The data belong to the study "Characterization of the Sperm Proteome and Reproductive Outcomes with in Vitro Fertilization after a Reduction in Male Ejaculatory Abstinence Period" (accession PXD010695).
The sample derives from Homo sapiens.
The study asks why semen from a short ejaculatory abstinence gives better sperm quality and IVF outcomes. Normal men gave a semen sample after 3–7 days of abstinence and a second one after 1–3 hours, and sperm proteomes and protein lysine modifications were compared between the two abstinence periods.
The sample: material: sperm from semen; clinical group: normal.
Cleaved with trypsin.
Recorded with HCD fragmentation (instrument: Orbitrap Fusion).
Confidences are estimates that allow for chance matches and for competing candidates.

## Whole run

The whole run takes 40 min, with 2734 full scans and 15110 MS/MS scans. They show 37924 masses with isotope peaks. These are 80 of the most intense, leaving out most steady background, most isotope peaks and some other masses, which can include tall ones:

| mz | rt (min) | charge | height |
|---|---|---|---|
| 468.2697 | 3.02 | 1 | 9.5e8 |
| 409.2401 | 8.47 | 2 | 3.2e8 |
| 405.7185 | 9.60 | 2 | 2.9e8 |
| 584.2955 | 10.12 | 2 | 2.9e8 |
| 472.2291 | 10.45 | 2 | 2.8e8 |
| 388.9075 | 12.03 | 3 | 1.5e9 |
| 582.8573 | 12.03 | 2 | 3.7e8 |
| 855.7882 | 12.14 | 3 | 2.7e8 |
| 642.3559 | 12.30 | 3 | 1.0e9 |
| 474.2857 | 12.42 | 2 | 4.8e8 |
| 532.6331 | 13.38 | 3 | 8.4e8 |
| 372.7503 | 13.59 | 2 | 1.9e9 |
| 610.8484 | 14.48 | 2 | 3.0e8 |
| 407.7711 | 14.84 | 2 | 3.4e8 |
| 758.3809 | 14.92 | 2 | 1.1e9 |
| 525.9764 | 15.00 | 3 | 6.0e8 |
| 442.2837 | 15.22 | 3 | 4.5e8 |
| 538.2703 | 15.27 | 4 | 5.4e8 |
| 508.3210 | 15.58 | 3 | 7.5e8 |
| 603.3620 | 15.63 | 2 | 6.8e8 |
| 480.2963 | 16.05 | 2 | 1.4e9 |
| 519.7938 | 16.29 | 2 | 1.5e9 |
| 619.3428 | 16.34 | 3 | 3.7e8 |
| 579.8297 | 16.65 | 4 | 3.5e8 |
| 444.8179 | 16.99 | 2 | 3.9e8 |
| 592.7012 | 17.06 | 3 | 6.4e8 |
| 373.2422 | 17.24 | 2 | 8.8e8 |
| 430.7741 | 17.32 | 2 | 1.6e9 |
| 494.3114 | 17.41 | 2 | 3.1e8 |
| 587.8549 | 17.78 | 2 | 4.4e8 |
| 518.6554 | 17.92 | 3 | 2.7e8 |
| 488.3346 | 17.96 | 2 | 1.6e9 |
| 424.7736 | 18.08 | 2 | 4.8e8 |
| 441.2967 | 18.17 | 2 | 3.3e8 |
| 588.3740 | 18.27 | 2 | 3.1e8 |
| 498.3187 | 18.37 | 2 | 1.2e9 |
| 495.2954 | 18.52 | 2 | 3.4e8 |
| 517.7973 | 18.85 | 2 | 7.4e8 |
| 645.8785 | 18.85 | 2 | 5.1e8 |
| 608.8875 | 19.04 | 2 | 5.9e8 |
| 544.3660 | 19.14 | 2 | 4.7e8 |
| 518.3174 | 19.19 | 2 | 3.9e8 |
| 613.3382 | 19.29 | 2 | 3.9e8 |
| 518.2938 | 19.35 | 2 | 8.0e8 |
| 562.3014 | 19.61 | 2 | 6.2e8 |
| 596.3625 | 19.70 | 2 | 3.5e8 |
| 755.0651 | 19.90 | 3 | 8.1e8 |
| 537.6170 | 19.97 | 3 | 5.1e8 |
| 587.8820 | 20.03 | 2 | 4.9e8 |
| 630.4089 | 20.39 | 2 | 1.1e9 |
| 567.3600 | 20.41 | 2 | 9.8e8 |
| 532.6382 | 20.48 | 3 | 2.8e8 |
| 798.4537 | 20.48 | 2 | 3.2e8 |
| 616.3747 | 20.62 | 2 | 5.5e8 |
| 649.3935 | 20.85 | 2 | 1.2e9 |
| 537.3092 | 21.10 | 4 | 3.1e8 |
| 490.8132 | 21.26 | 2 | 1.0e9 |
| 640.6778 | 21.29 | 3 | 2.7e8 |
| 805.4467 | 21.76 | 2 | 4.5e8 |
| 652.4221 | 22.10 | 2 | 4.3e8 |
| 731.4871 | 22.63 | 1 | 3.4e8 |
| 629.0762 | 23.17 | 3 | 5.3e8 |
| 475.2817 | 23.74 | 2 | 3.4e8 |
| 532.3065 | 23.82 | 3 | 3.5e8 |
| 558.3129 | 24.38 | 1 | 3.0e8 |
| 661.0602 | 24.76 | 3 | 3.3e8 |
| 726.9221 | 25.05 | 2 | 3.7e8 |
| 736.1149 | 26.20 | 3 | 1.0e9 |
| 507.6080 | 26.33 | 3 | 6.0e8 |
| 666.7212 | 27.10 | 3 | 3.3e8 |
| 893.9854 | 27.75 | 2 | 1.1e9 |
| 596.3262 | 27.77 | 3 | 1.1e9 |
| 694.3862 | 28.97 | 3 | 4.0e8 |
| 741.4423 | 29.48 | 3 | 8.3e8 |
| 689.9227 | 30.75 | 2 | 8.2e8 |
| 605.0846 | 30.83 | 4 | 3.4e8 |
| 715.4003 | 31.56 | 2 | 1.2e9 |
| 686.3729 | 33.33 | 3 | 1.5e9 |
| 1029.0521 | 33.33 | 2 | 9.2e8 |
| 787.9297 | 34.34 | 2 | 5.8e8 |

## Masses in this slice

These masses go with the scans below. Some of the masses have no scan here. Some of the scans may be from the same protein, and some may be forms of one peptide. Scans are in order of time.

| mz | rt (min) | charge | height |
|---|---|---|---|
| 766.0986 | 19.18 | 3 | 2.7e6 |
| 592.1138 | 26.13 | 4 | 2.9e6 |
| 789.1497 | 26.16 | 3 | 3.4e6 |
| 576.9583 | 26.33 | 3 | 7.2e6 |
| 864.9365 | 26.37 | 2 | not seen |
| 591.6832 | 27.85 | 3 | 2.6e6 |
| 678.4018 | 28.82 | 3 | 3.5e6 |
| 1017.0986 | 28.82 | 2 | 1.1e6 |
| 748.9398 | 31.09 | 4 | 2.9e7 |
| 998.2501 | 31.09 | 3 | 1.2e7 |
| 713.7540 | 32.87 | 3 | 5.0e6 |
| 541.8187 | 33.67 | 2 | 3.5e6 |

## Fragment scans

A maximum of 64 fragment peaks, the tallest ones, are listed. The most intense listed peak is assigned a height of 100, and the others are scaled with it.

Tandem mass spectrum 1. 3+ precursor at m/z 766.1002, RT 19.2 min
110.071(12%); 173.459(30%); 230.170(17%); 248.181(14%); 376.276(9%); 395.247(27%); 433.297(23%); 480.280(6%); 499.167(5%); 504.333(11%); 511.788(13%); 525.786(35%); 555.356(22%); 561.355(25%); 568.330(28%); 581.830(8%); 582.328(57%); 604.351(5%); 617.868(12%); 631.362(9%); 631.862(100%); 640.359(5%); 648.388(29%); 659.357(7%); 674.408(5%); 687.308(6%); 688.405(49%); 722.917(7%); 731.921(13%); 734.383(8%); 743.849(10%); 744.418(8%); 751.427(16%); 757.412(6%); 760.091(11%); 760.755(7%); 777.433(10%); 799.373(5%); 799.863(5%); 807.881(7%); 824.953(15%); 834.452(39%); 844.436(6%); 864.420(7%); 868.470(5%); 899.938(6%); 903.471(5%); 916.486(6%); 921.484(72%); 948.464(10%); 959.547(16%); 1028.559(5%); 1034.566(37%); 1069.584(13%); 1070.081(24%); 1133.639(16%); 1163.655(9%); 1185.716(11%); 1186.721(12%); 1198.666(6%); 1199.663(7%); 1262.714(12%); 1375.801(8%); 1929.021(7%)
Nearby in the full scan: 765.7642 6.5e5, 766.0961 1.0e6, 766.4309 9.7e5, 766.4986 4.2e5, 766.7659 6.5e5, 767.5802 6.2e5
Labelled peaks:
- 230.170: intact tag
- 376.276: y1
- 395.247: b3²⁺
- 433.297: y2
- 504.333: y3
- 525.786: b5²⁺
- 561.355: y4
- 582.328: b6²⁺
- 631.362: y5-NH3
- 631.862: b7²⁺
- 648.388: y5
- 688.405: b8²⁺
- 722.917: b9-H2O²⁺
- 731.921: b9²⁺
- 751.427: b10-H2O²⁺
- 760.091: parent-H2O³⁺
- 777.433: y6
- 824.953: b11²⁺
- 834.452: y7
- 868.470: b12²⁺
- 903.471: y8-H2O
- 921.484: y8
- 1034.566: y9
- 1133.639: y10
- 1163.655: b6
- 1262.714: b7
- 1375.801: b8
Peptide: [TMT6plex]-SK[TMT6plex]DTC[Carbamidomethyl]IVISGESGAGK[TMT6plex], probability 0.99
Protein: Unconventional myosin-Id (MYO1D, O94832)

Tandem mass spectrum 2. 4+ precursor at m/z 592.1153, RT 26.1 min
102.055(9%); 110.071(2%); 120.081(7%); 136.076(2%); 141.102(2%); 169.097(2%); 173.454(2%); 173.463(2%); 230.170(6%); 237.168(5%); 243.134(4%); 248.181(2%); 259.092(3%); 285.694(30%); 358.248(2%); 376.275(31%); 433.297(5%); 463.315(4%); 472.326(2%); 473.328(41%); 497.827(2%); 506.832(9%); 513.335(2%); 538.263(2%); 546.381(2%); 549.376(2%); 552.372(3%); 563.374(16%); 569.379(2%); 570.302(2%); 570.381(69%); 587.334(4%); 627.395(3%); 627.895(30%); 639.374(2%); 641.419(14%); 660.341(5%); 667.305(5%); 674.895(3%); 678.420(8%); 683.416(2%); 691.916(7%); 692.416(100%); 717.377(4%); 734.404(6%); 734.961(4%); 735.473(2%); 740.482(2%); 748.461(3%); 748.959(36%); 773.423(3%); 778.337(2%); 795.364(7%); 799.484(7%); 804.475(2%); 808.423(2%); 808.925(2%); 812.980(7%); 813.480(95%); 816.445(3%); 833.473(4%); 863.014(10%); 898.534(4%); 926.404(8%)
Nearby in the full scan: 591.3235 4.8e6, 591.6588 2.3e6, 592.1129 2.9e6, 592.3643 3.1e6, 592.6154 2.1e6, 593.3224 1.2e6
Labelled peaks:
- 102.055: imm. E
- 141.102: int. AP-CO
- 169.097: int. AP
- 230.170: intact tag
- 237.168: y2²⁺
- 243.134: int. IE
- 259.092: int. EE
- 285.694: y3²⁺
- 358.248: b3²⁺
- 376.275: y1
- 463.315: b5²⁺
- 473.328: y2
- 497.827: b6-H2O²⁺
- 506.832: b6²⁺
- 552.372: y3-H2O
- 563.374: b7²⁺
- 570.381: y3
- 627.895: b8²⁺
- 641.419: y4
- 683.416: b9-H2O²⁺
- 692.416: b9²⁺
- 740.482: y5
- 748.959: b10²⁺
- 804.475: b11-H2O²⁺
- 813.480: b11²⁺
- 863.014: b12²⁺
- 898.534: b13²⁺
Peptide: [TMT6plex]-AGK[TMT6plex]PLSIEEIEVAPPK[TMT6plex], probability 0.99
Protein: Alcohol dehydrogenase class-3 (ADH5, P11766)

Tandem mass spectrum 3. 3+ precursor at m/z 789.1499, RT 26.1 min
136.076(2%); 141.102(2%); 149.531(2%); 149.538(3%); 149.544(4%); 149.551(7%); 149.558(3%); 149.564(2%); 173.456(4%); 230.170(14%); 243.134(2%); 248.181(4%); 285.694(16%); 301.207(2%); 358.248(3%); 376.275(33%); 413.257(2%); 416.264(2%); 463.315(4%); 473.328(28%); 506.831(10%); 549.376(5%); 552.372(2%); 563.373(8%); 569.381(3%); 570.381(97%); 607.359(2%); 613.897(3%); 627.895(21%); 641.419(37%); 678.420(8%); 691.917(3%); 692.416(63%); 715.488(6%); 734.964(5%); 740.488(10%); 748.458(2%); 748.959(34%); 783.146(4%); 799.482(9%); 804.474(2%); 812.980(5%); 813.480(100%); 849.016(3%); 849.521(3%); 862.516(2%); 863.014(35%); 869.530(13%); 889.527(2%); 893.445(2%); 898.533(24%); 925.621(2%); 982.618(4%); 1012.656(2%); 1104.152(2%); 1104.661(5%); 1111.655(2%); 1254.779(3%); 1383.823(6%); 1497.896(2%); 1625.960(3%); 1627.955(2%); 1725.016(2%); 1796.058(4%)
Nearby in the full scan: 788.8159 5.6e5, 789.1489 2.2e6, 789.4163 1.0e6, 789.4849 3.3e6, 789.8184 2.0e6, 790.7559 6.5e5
Same neutral mass as scan 2, at another charge and at about the same time. The peaks in common include that scan's b12²⁺, b13²⁺, y1, y2, y3, y3²⁺, y4 and y5.
Labelled peaks:
- 230.170: intact tag
- 243.134: int. IE
- 285.694: y3²⁺
- 301.207: b1
- 358.248: b3²⁺
- 376.275: y1
- 463.315: b5²⁺
- 473.328: y2
- 506.831: b6²⁺
- 552.372: y3-H2O
- 563.373: b7²⁺
- 570.381: y3
- 627.895: b8²⁺
- 641.419: y4
- 692.416: b9²⁺
- 715.488: b3
- 740.488: y5
- 748.959: b10²⁺
- 783.146: parent-H2O³⁺
- 804.474: b11-H2O²⁺
- 813.480: b11²⁺
- 863.014: b12²⁺
- 869.530: y6
- 889.527: b13-H2O²⁺
- 898.533: b13²⁺
- 925.621: b5
- 982.618: y7
- 1012.656: b6
- 1111.655: y8
- 1254.779: b8
- 1383.823: b9
- 1625.960: b11
- 1725.016: b12
- 1796.058: b13
Peptide: [TMT6plex]-AGK[TMT6plex]PLSIEEIEVAPPK[TMT6plex], probability 0.99
Protein: Alcohol dehydrogenase class-3 (ADH5, P11766)

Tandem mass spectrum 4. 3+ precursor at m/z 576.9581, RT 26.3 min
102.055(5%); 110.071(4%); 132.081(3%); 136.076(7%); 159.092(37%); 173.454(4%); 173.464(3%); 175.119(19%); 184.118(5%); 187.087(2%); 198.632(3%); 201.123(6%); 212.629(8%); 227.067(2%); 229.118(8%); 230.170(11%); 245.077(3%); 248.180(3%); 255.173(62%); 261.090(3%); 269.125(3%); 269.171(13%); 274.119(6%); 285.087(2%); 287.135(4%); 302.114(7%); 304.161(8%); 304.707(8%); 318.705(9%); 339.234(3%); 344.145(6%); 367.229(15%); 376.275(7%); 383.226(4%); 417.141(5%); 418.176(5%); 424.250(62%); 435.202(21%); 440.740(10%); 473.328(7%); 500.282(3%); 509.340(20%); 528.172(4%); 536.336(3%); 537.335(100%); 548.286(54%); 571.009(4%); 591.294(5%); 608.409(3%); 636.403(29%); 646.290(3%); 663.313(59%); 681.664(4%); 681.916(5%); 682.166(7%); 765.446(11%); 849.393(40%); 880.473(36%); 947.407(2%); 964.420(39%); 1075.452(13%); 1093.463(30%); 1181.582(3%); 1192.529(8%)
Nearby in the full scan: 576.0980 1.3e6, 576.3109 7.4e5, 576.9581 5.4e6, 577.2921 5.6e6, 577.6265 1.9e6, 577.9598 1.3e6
Labelled peaks:
- 102.055: imm. E
- 110.071: imm. H
- 159.092: imm. W
- 175.119: y1
- 184.118: b1²⁺
- 201.123: int. VE-CO
- 212.629: b2²⁺
- 227.067: int. ED-H2O
- 229.118: int. VE
- 230.170: intact tag
- 245.077: int. ED
- 261.090: int. ME
- 269.171: b3²⁺
- 274.119: int. DW-CO
- 287.135: y2-NH3
- 302.114: int. DW
- 304.161: y2
- 318.705: b4²⁺
- 339.234: a1
- 344.145: int. VED
- 367.229: b1
- 383.226: b5²⁺
- 417.141: int. DWD
- 418.176: y3-NH3
- 424.250: b2
- 435.202: y3
- 440.740: b6²⁺
- 509.340: a3
- 537.335: b3
- 548.286: y4
- 591.294: b8²⁺
- 608.409: a4
- 636.403: b4
- 646.290: y5-NH3
- 663.313: y5
- 765.446: b5
- 849.393: y6
- 880.473: b6
- 964.420: y7
- 1075.452: y8-H2O
- 1093.463: y8
- 1181.582: b8
- 1192.529: y9
Peptide: [TMT6plex]-HGIVEDWDLMER, probability 0.99
Protein: Actin-related protein 3 (ACTR3, P61158)

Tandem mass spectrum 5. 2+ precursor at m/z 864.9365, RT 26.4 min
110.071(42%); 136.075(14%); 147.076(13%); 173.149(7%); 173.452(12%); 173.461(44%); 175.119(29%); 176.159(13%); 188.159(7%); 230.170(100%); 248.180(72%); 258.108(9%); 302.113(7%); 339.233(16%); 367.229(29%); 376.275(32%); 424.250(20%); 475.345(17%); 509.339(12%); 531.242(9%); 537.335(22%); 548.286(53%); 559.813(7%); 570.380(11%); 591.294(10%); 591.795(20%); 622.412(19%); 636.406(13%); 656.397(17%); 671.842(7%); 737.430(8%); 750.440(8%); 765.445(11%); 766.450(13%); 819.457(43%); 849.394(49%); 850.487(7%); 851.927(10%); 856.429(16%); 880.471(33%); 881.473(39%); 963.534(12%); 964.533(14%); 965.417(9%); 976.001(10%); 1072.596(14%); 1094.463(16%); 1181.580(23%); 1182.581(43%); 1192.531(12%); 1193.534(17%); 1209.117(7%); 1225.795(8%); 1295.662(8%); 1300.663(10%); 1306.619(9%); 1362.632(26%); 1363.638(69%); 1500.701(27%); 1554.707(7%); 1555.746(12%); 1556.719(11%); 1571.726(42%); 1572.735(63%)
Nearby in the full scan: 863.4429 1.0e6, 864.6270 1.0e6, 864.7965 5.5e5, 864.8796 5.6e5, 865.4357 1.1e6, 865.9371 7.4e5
The same neutral mass as scan 4, at another charge and at about the same time. Recurring here: scan 4's b5, b6, b8, b8²⁺, y1, y4, y6 and y9.
Labelled peaks:
- 110.071: imm. H
- 175.119: y1
- 230.170: intact tag
- 339.233: a1
- 367.229: b1
- 424.250: b2
- 509.339: a3
- 537.335: b3
- 548.286: y4
- 591.294: b8²⁺
- 636.406: b4
- 765.445: b5
- 849.394: y6
- 880.471: b6
- 1181.580: b8
- 1192.531: y9
- 1193.534: y9 isotope
- 1362.632: y11
Peptide: [TMT6plex]-HGIVEDWDLMER, probability 0.99
Protein: Actin-related protein 3 (ACTR3, P61158)

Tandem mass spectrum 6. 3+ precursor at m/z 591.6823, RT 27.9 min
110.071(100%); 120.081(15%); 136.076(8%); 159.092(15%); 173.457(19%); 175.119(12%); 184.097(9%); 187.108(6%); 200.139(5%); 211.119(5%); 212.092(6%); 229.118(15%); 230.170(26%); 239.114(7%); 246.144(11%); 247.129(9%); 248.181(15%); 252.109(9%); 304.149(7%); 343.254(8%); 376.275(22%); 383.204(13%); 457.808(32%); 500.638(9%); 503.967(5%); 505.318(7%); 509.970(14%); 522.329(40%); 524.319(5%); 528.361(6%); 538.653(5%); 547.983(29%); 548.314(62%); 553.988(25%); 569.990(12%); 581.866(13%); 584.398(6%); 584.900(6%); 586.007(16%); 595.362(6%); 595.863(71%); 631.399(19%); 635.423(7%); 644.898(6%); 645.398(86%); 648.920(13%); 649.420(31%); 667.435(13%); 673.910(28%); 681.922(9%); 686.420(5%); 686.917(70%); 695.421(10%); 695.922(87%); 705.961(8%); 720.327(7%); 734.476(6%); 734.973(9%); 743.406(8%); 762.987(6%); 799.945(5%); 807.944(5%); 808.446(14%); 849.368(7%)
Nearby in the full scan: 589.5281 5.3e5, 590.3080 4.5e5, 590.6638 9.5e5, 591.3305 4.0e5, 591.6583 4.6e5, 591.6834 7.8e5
Labelled peaks:
- 110.071: imm. H
- 120.081: imm. F
- 211.119: int. TH-CO
- 229.118: y2-NH3
- 230.170: intact tag
- 239.114: int. TH
- 246.144: y2
- 252.109: int. HN
- 343.254: b1
- 383.204: y3
- 457.808: b4²⁺
- 522.329: b5²⁺
- 586.007: parent-NH3³⁺
- 595.863: b6²⁺
- 645.398: b7²⁺
- 686.917: b8-H2O²⁺
- 695.922: b8²⁺
Peptide: [TMT6plex]-IK[TMT6plex]VDEFVTHNL, probability 0.98
Protein: Alcohol dehydrogenase class-3 (ADH5, P11766)

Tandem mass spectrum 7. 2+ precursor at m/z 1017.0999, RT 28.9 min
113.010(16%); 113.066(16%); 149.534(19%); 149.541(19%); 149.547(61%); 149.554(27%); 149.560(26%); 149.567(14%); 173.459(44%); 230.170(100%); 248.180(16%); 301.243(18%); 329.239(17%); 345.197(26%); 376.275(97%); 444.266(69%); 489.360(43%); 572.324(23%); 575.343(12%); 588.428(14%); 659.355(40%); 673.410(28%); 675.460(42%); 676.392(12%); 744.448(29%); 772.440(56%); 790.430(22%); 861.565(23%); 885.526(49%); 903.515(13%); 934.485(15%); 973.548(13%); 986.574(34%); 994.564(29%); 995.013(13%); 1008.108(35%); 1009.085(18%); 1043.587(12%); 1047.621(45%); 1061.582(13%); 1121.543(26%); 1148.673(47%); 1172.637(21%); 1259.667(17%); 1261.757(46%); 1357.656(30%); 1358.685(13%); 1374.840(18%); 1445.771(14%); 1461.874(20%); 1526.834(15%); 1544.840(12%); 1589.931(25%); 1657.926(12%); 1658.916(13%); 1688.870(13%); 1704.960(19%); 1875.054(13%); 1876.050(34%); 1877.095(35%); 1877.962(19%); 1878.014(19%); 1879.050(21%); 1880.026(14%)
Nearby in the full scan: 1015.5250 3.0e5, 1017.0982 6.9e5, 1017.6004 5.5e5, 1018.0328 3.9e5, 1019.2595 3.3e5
Labelled peaks:
- 230.170: intact tag
- 301.243: a1
- 329.239: b1
- 376.275: y1
- 444.266: b2
- 489.360: y2
- 572.324: b3
- 588.428: y3
- 659.355: b4
- 675.460: y4
- 744.448: a5
- 772.440: b5
- 861.565: y6
- 885.526: b6
- 986.574: b7
- 1043.587: b8
- 1047.621: y8
- 1148.673: y9
- 1172.637: b9
- 1259.667: b10
- 1261.757: y10
- 1374.840: y11
- 1445.771: b12
- 1461.874: y12
- 1526.834: b13-H2O
- 1544.840: b13
- 1589.931: y13
- 1657.926: b14
- 1658.916: b14 isotope
- 1704.960: y14
Peptide: [TMT6plex]-VDQSILTGESVSVIK[TMT6plex], probability 0.99
Protein: Sarcoplasmic/endoplasmic reticulum calcium ATPase 2 (ATP2A2, P16615) (or a close relative)

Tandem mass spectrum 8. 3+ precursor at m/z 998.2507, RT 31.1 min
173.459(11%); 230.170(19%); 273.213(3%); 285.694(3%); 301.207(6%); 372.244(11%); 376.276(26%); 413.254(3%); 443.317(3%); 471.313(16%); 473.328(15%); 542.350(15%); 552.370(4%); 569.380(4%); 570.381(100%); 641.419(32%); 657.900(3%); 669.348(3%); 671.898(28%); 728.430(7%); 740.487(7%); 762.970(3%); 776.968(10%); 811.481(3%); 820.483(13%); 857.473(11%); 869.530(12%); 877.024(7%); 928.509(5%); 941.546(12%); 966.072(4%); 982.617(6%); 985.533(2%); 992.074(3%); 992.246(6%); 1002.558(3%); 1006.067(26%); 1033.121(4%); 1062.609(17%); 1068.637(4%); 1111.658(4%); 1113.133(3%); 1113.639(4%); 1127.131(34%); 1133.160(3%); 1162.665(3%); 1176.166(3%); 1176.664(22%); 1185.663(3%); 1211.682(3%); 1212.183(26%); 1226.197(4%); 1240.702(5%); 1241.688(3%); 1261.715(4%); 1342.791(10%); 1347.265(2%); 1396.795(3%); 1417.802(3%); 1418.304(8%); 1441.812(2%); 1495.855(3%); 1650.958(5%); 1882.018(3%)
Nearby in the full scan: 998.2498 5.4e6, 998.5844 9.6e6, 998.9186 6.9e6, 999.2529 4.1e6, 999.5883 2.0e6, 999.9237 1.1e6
Against scan 2, the neutral mass is about 627.30 Da heavier. Recurring here: scan 2's y1, y2, y3, y3²⁺, y4 and y5. Shifted by that mass, divided by the ion's charge: that scan's b3²⁺ to 671.898 (b9²⁺ here), b5²⁺ to 776.968 (b11²⁺ here), b6²⁺ to 820.483 (b12²⁺ here), b7²⁺ to 877.024 (b13²⁺ here), b8²⁺ to 941.546 (b14²⁺ here).
Labelled peaks:
- 230.170: intact tag
- 273.213: a1
- 285.694: y3²⁺
- 301.207: b1
- 372.244: b2
- 376.276: y1
- 443.317: a3
- 471.313: b3
- 473.328: y2
- 542.350: b4
- 552.370: y3-H2O
- 570.381: y3
- 641.419: y4
- 669.348: int. PLSIEE
- 671.898: b9²⁺
- 728.430: b5
- 740.487: y5
- 776.968: b11²⁺
- 811.481: b12-H2O²⁺
- 820.483: b12²⁺
- 857.473: b6
- 869.530: y6
- 877.024: b13²⁺
- 928.509: b7
- 941.546: b14²⁺
- 982.617: y7
- 985.533: b8
- 992.246: parent-H2O³⁺
- 1006.067: b15²⁺
- 1033.121: y15²⁺
- 1062.609: b16²⁺
- 1068.637: y16²⁺
- 1111.658: y8
- 1127.131: b17²⁺
- 1133.160: y17²⁺
- 1176.664: b18²⁺
- 1212.183: b19²⁺
- 1226.197: y18²⁺
- 1240.702: y9
- 1261.715: y19²⁺
- 1342.791: b9
- 1650.958: y13
Peptide: [TMT6plex]-AAVAWEAGK[TMT6plex]PLSIEEIEVAPPK[TMT6plex], probability 0.99
Protein: Alcohol dehydrogenase class-3 (ADH5, P11766)

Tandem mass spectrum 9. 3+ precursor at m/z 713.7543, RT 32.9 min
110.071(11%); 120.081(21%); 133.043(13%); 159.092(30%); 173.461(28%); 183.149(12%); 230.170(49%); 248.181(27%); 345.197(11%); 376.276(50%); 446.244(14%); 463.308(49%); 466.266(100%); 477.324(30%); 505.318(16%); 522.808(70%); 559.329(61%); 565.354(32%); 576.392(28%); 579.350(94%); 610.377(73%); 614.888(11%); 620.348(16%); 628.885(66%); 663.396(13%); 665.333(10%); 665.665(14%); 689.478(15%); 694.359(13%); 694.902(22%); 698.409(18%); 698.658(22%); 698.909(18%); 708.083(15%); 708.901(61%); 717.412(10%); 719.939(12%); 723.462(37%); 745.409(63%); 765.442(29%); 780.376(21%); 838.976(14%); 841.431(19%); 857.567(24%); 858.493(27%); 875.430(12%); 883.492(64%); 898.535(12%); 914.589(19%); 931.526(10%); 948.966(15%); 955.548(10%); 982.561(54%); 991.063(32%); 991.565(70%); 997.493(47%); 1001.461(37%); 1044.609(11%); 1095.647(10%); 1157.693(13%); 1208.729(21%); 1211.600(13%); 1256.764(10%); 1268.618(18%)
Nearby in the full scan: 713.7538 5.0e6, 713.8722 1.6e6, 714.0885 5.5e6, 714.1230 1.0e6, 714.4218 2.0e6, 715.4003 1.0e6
Labelled peaks:
- 120.081: imm. F
- 133.043: imm. C(cam)
- 230.170: intact tag
- 345.197: b1
- 376.276: y1
- 463.308: y2
- 466.266: b4²⁺
- 522.808: b5²⁺
- 579.350: b6²⁺
- 610.377: y3
- 628.885: b7²⁺
- 708.083: parent-NH3³⁺
- 708.901: b8²⁺
- 723.462: y4
- 765.442: b9²⁺
- 838.976: b10²⁺
- 883.492: y5
- 931.526: b4
- 982.561: y6
- 1044.609: b5
- 1095.647: y7
- 1157.693: b6
- 1208.729: y8
- 1256.764: b7
Peptide: [TMT6plex]-DNK[TMT6plex]DLIVC[Carbamidomethyl]LFSK[TMT6plex], probability 0.99
Protein: Unconventional myosin-Id (MYO1D, O94832)

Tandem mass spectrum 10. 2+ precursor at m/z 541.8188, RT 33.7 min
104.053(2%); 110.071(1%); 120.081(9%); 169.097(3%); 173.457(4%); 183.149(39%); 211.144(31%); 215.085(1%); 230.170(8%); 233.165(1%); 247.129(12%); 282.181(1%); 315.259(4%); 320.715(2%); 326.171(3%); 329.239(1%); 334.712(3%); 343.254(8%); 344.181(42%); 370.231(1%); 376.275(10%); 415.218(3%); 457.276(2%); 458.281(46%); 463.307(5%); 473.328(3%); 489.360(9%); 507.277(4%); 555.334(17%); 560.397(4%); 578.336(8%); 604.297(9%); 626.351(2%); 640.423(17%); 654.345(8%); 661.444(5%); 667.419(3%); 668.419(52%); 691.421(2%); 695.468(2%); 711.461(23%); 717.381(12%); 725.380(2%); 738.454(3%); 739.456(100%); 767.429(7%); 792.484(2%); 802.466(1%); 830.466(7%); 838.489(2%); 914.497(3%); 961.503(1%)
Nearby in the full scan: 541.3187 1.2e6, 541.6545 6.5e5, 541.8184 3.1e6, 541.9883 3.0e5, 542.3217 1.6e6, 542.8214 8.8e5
Labelled peaks:
- 169.097: int. AP
- 183.149: int. PL-CO
- 211.144: int. PL
- 230.170: intact tag
- 247.129: y2
- 282.181: int. PLA
- 315.259: a1
- 326.171: y3-H2O
- 343.254: b1
- 344.181: y3
- 415.218: y4
- 458.281: b2
- 555.334: b3
- 640.423: a4
- 668.419: b4
- 711.461: a5
- 739.456: b5
Peptide: [TMT6plex]-IDPLAPLD, probability 0.99
Protein: Alcohol dehydrogenase class-3 (ADH5, P11766)

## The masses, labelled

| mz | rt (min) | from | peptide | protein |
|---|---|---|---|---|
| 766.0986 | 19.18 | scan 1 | [TMT6plex]-SK[TMT6plex]DTC[Carbamidomethyl]IVISGESGAGK[TMT6plex] | MYO1D |
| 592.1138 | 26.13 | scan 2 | [TMT6plex]-AGK[TMT6plex]PLSIEEIEVAPPK[TMT6plex] | ADH5 |
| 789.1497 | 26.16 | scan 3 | [TMT6plex]-AGK[TMT6plex]PLSIEEIEVAPPK[TMT6plex] | ADH5 |
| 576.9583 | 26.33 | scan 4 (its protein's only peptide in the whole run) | [TMT6plex]-HGIVEDWDLMER | ACTR3 (rests on one peptide) |
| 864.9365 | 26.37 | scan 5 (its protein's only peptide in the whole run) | [TMT6plex]-HGIVEDWDLMER | ACTR3 (rests on one peptide) |
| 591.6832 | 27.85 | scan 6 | [TMT6plex]-IK[TMT6plex]VDEFVTHNL | ADH5 |
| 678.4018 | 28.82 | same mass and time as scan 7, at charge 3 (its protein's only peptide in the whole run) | [TMT6plex]-VDQSILTGESVSVIK[TMT6plex] | ATP2A2 (or a close relative) (rests on one peptide) |
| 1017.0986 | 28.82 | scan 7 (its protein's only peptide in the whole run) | [TMT6plex]-VDQSILTGESVSVIK[TMT6plex] | ATP2A2 (or a close relative) (rests on one peptide) |
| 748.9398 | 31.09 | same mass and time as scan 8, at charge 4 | [TMT6plex]-AAVAWEAGK[TMT6plex]PLSIEEIEVAPPK[TMT6plex] | ADH5 |
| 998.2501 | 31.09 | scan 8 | [TMT6plex]-AAVAWEAGK[TMT6plex]PLSIEEIEVAPPK[TMT6plex] | ADH5 |
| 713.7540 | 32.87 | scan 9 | [TMT6plex]-DNK[TMT6plex]DLIVC[Carbamidomethyl]LFSK[TMT6plex] | MYO1D |
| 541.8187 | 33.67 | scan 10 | [TMT6plex]-IDPLAPLD | ADH5 |

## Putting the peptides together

- Scans 1 and 9: 2 peptides of Unconventional myosin-Id (MYO1D, O94832). These scans cover residues 93-108 and 923-934 of its 1006 residues.
- Scans 2, 3, 6, 8 and 10: 4 peptides of Alcohol dehydrogenase class-3 (ADH5, P11766). These scans cover residues 10-31, 160-167 and 340-350 of its 374 residues.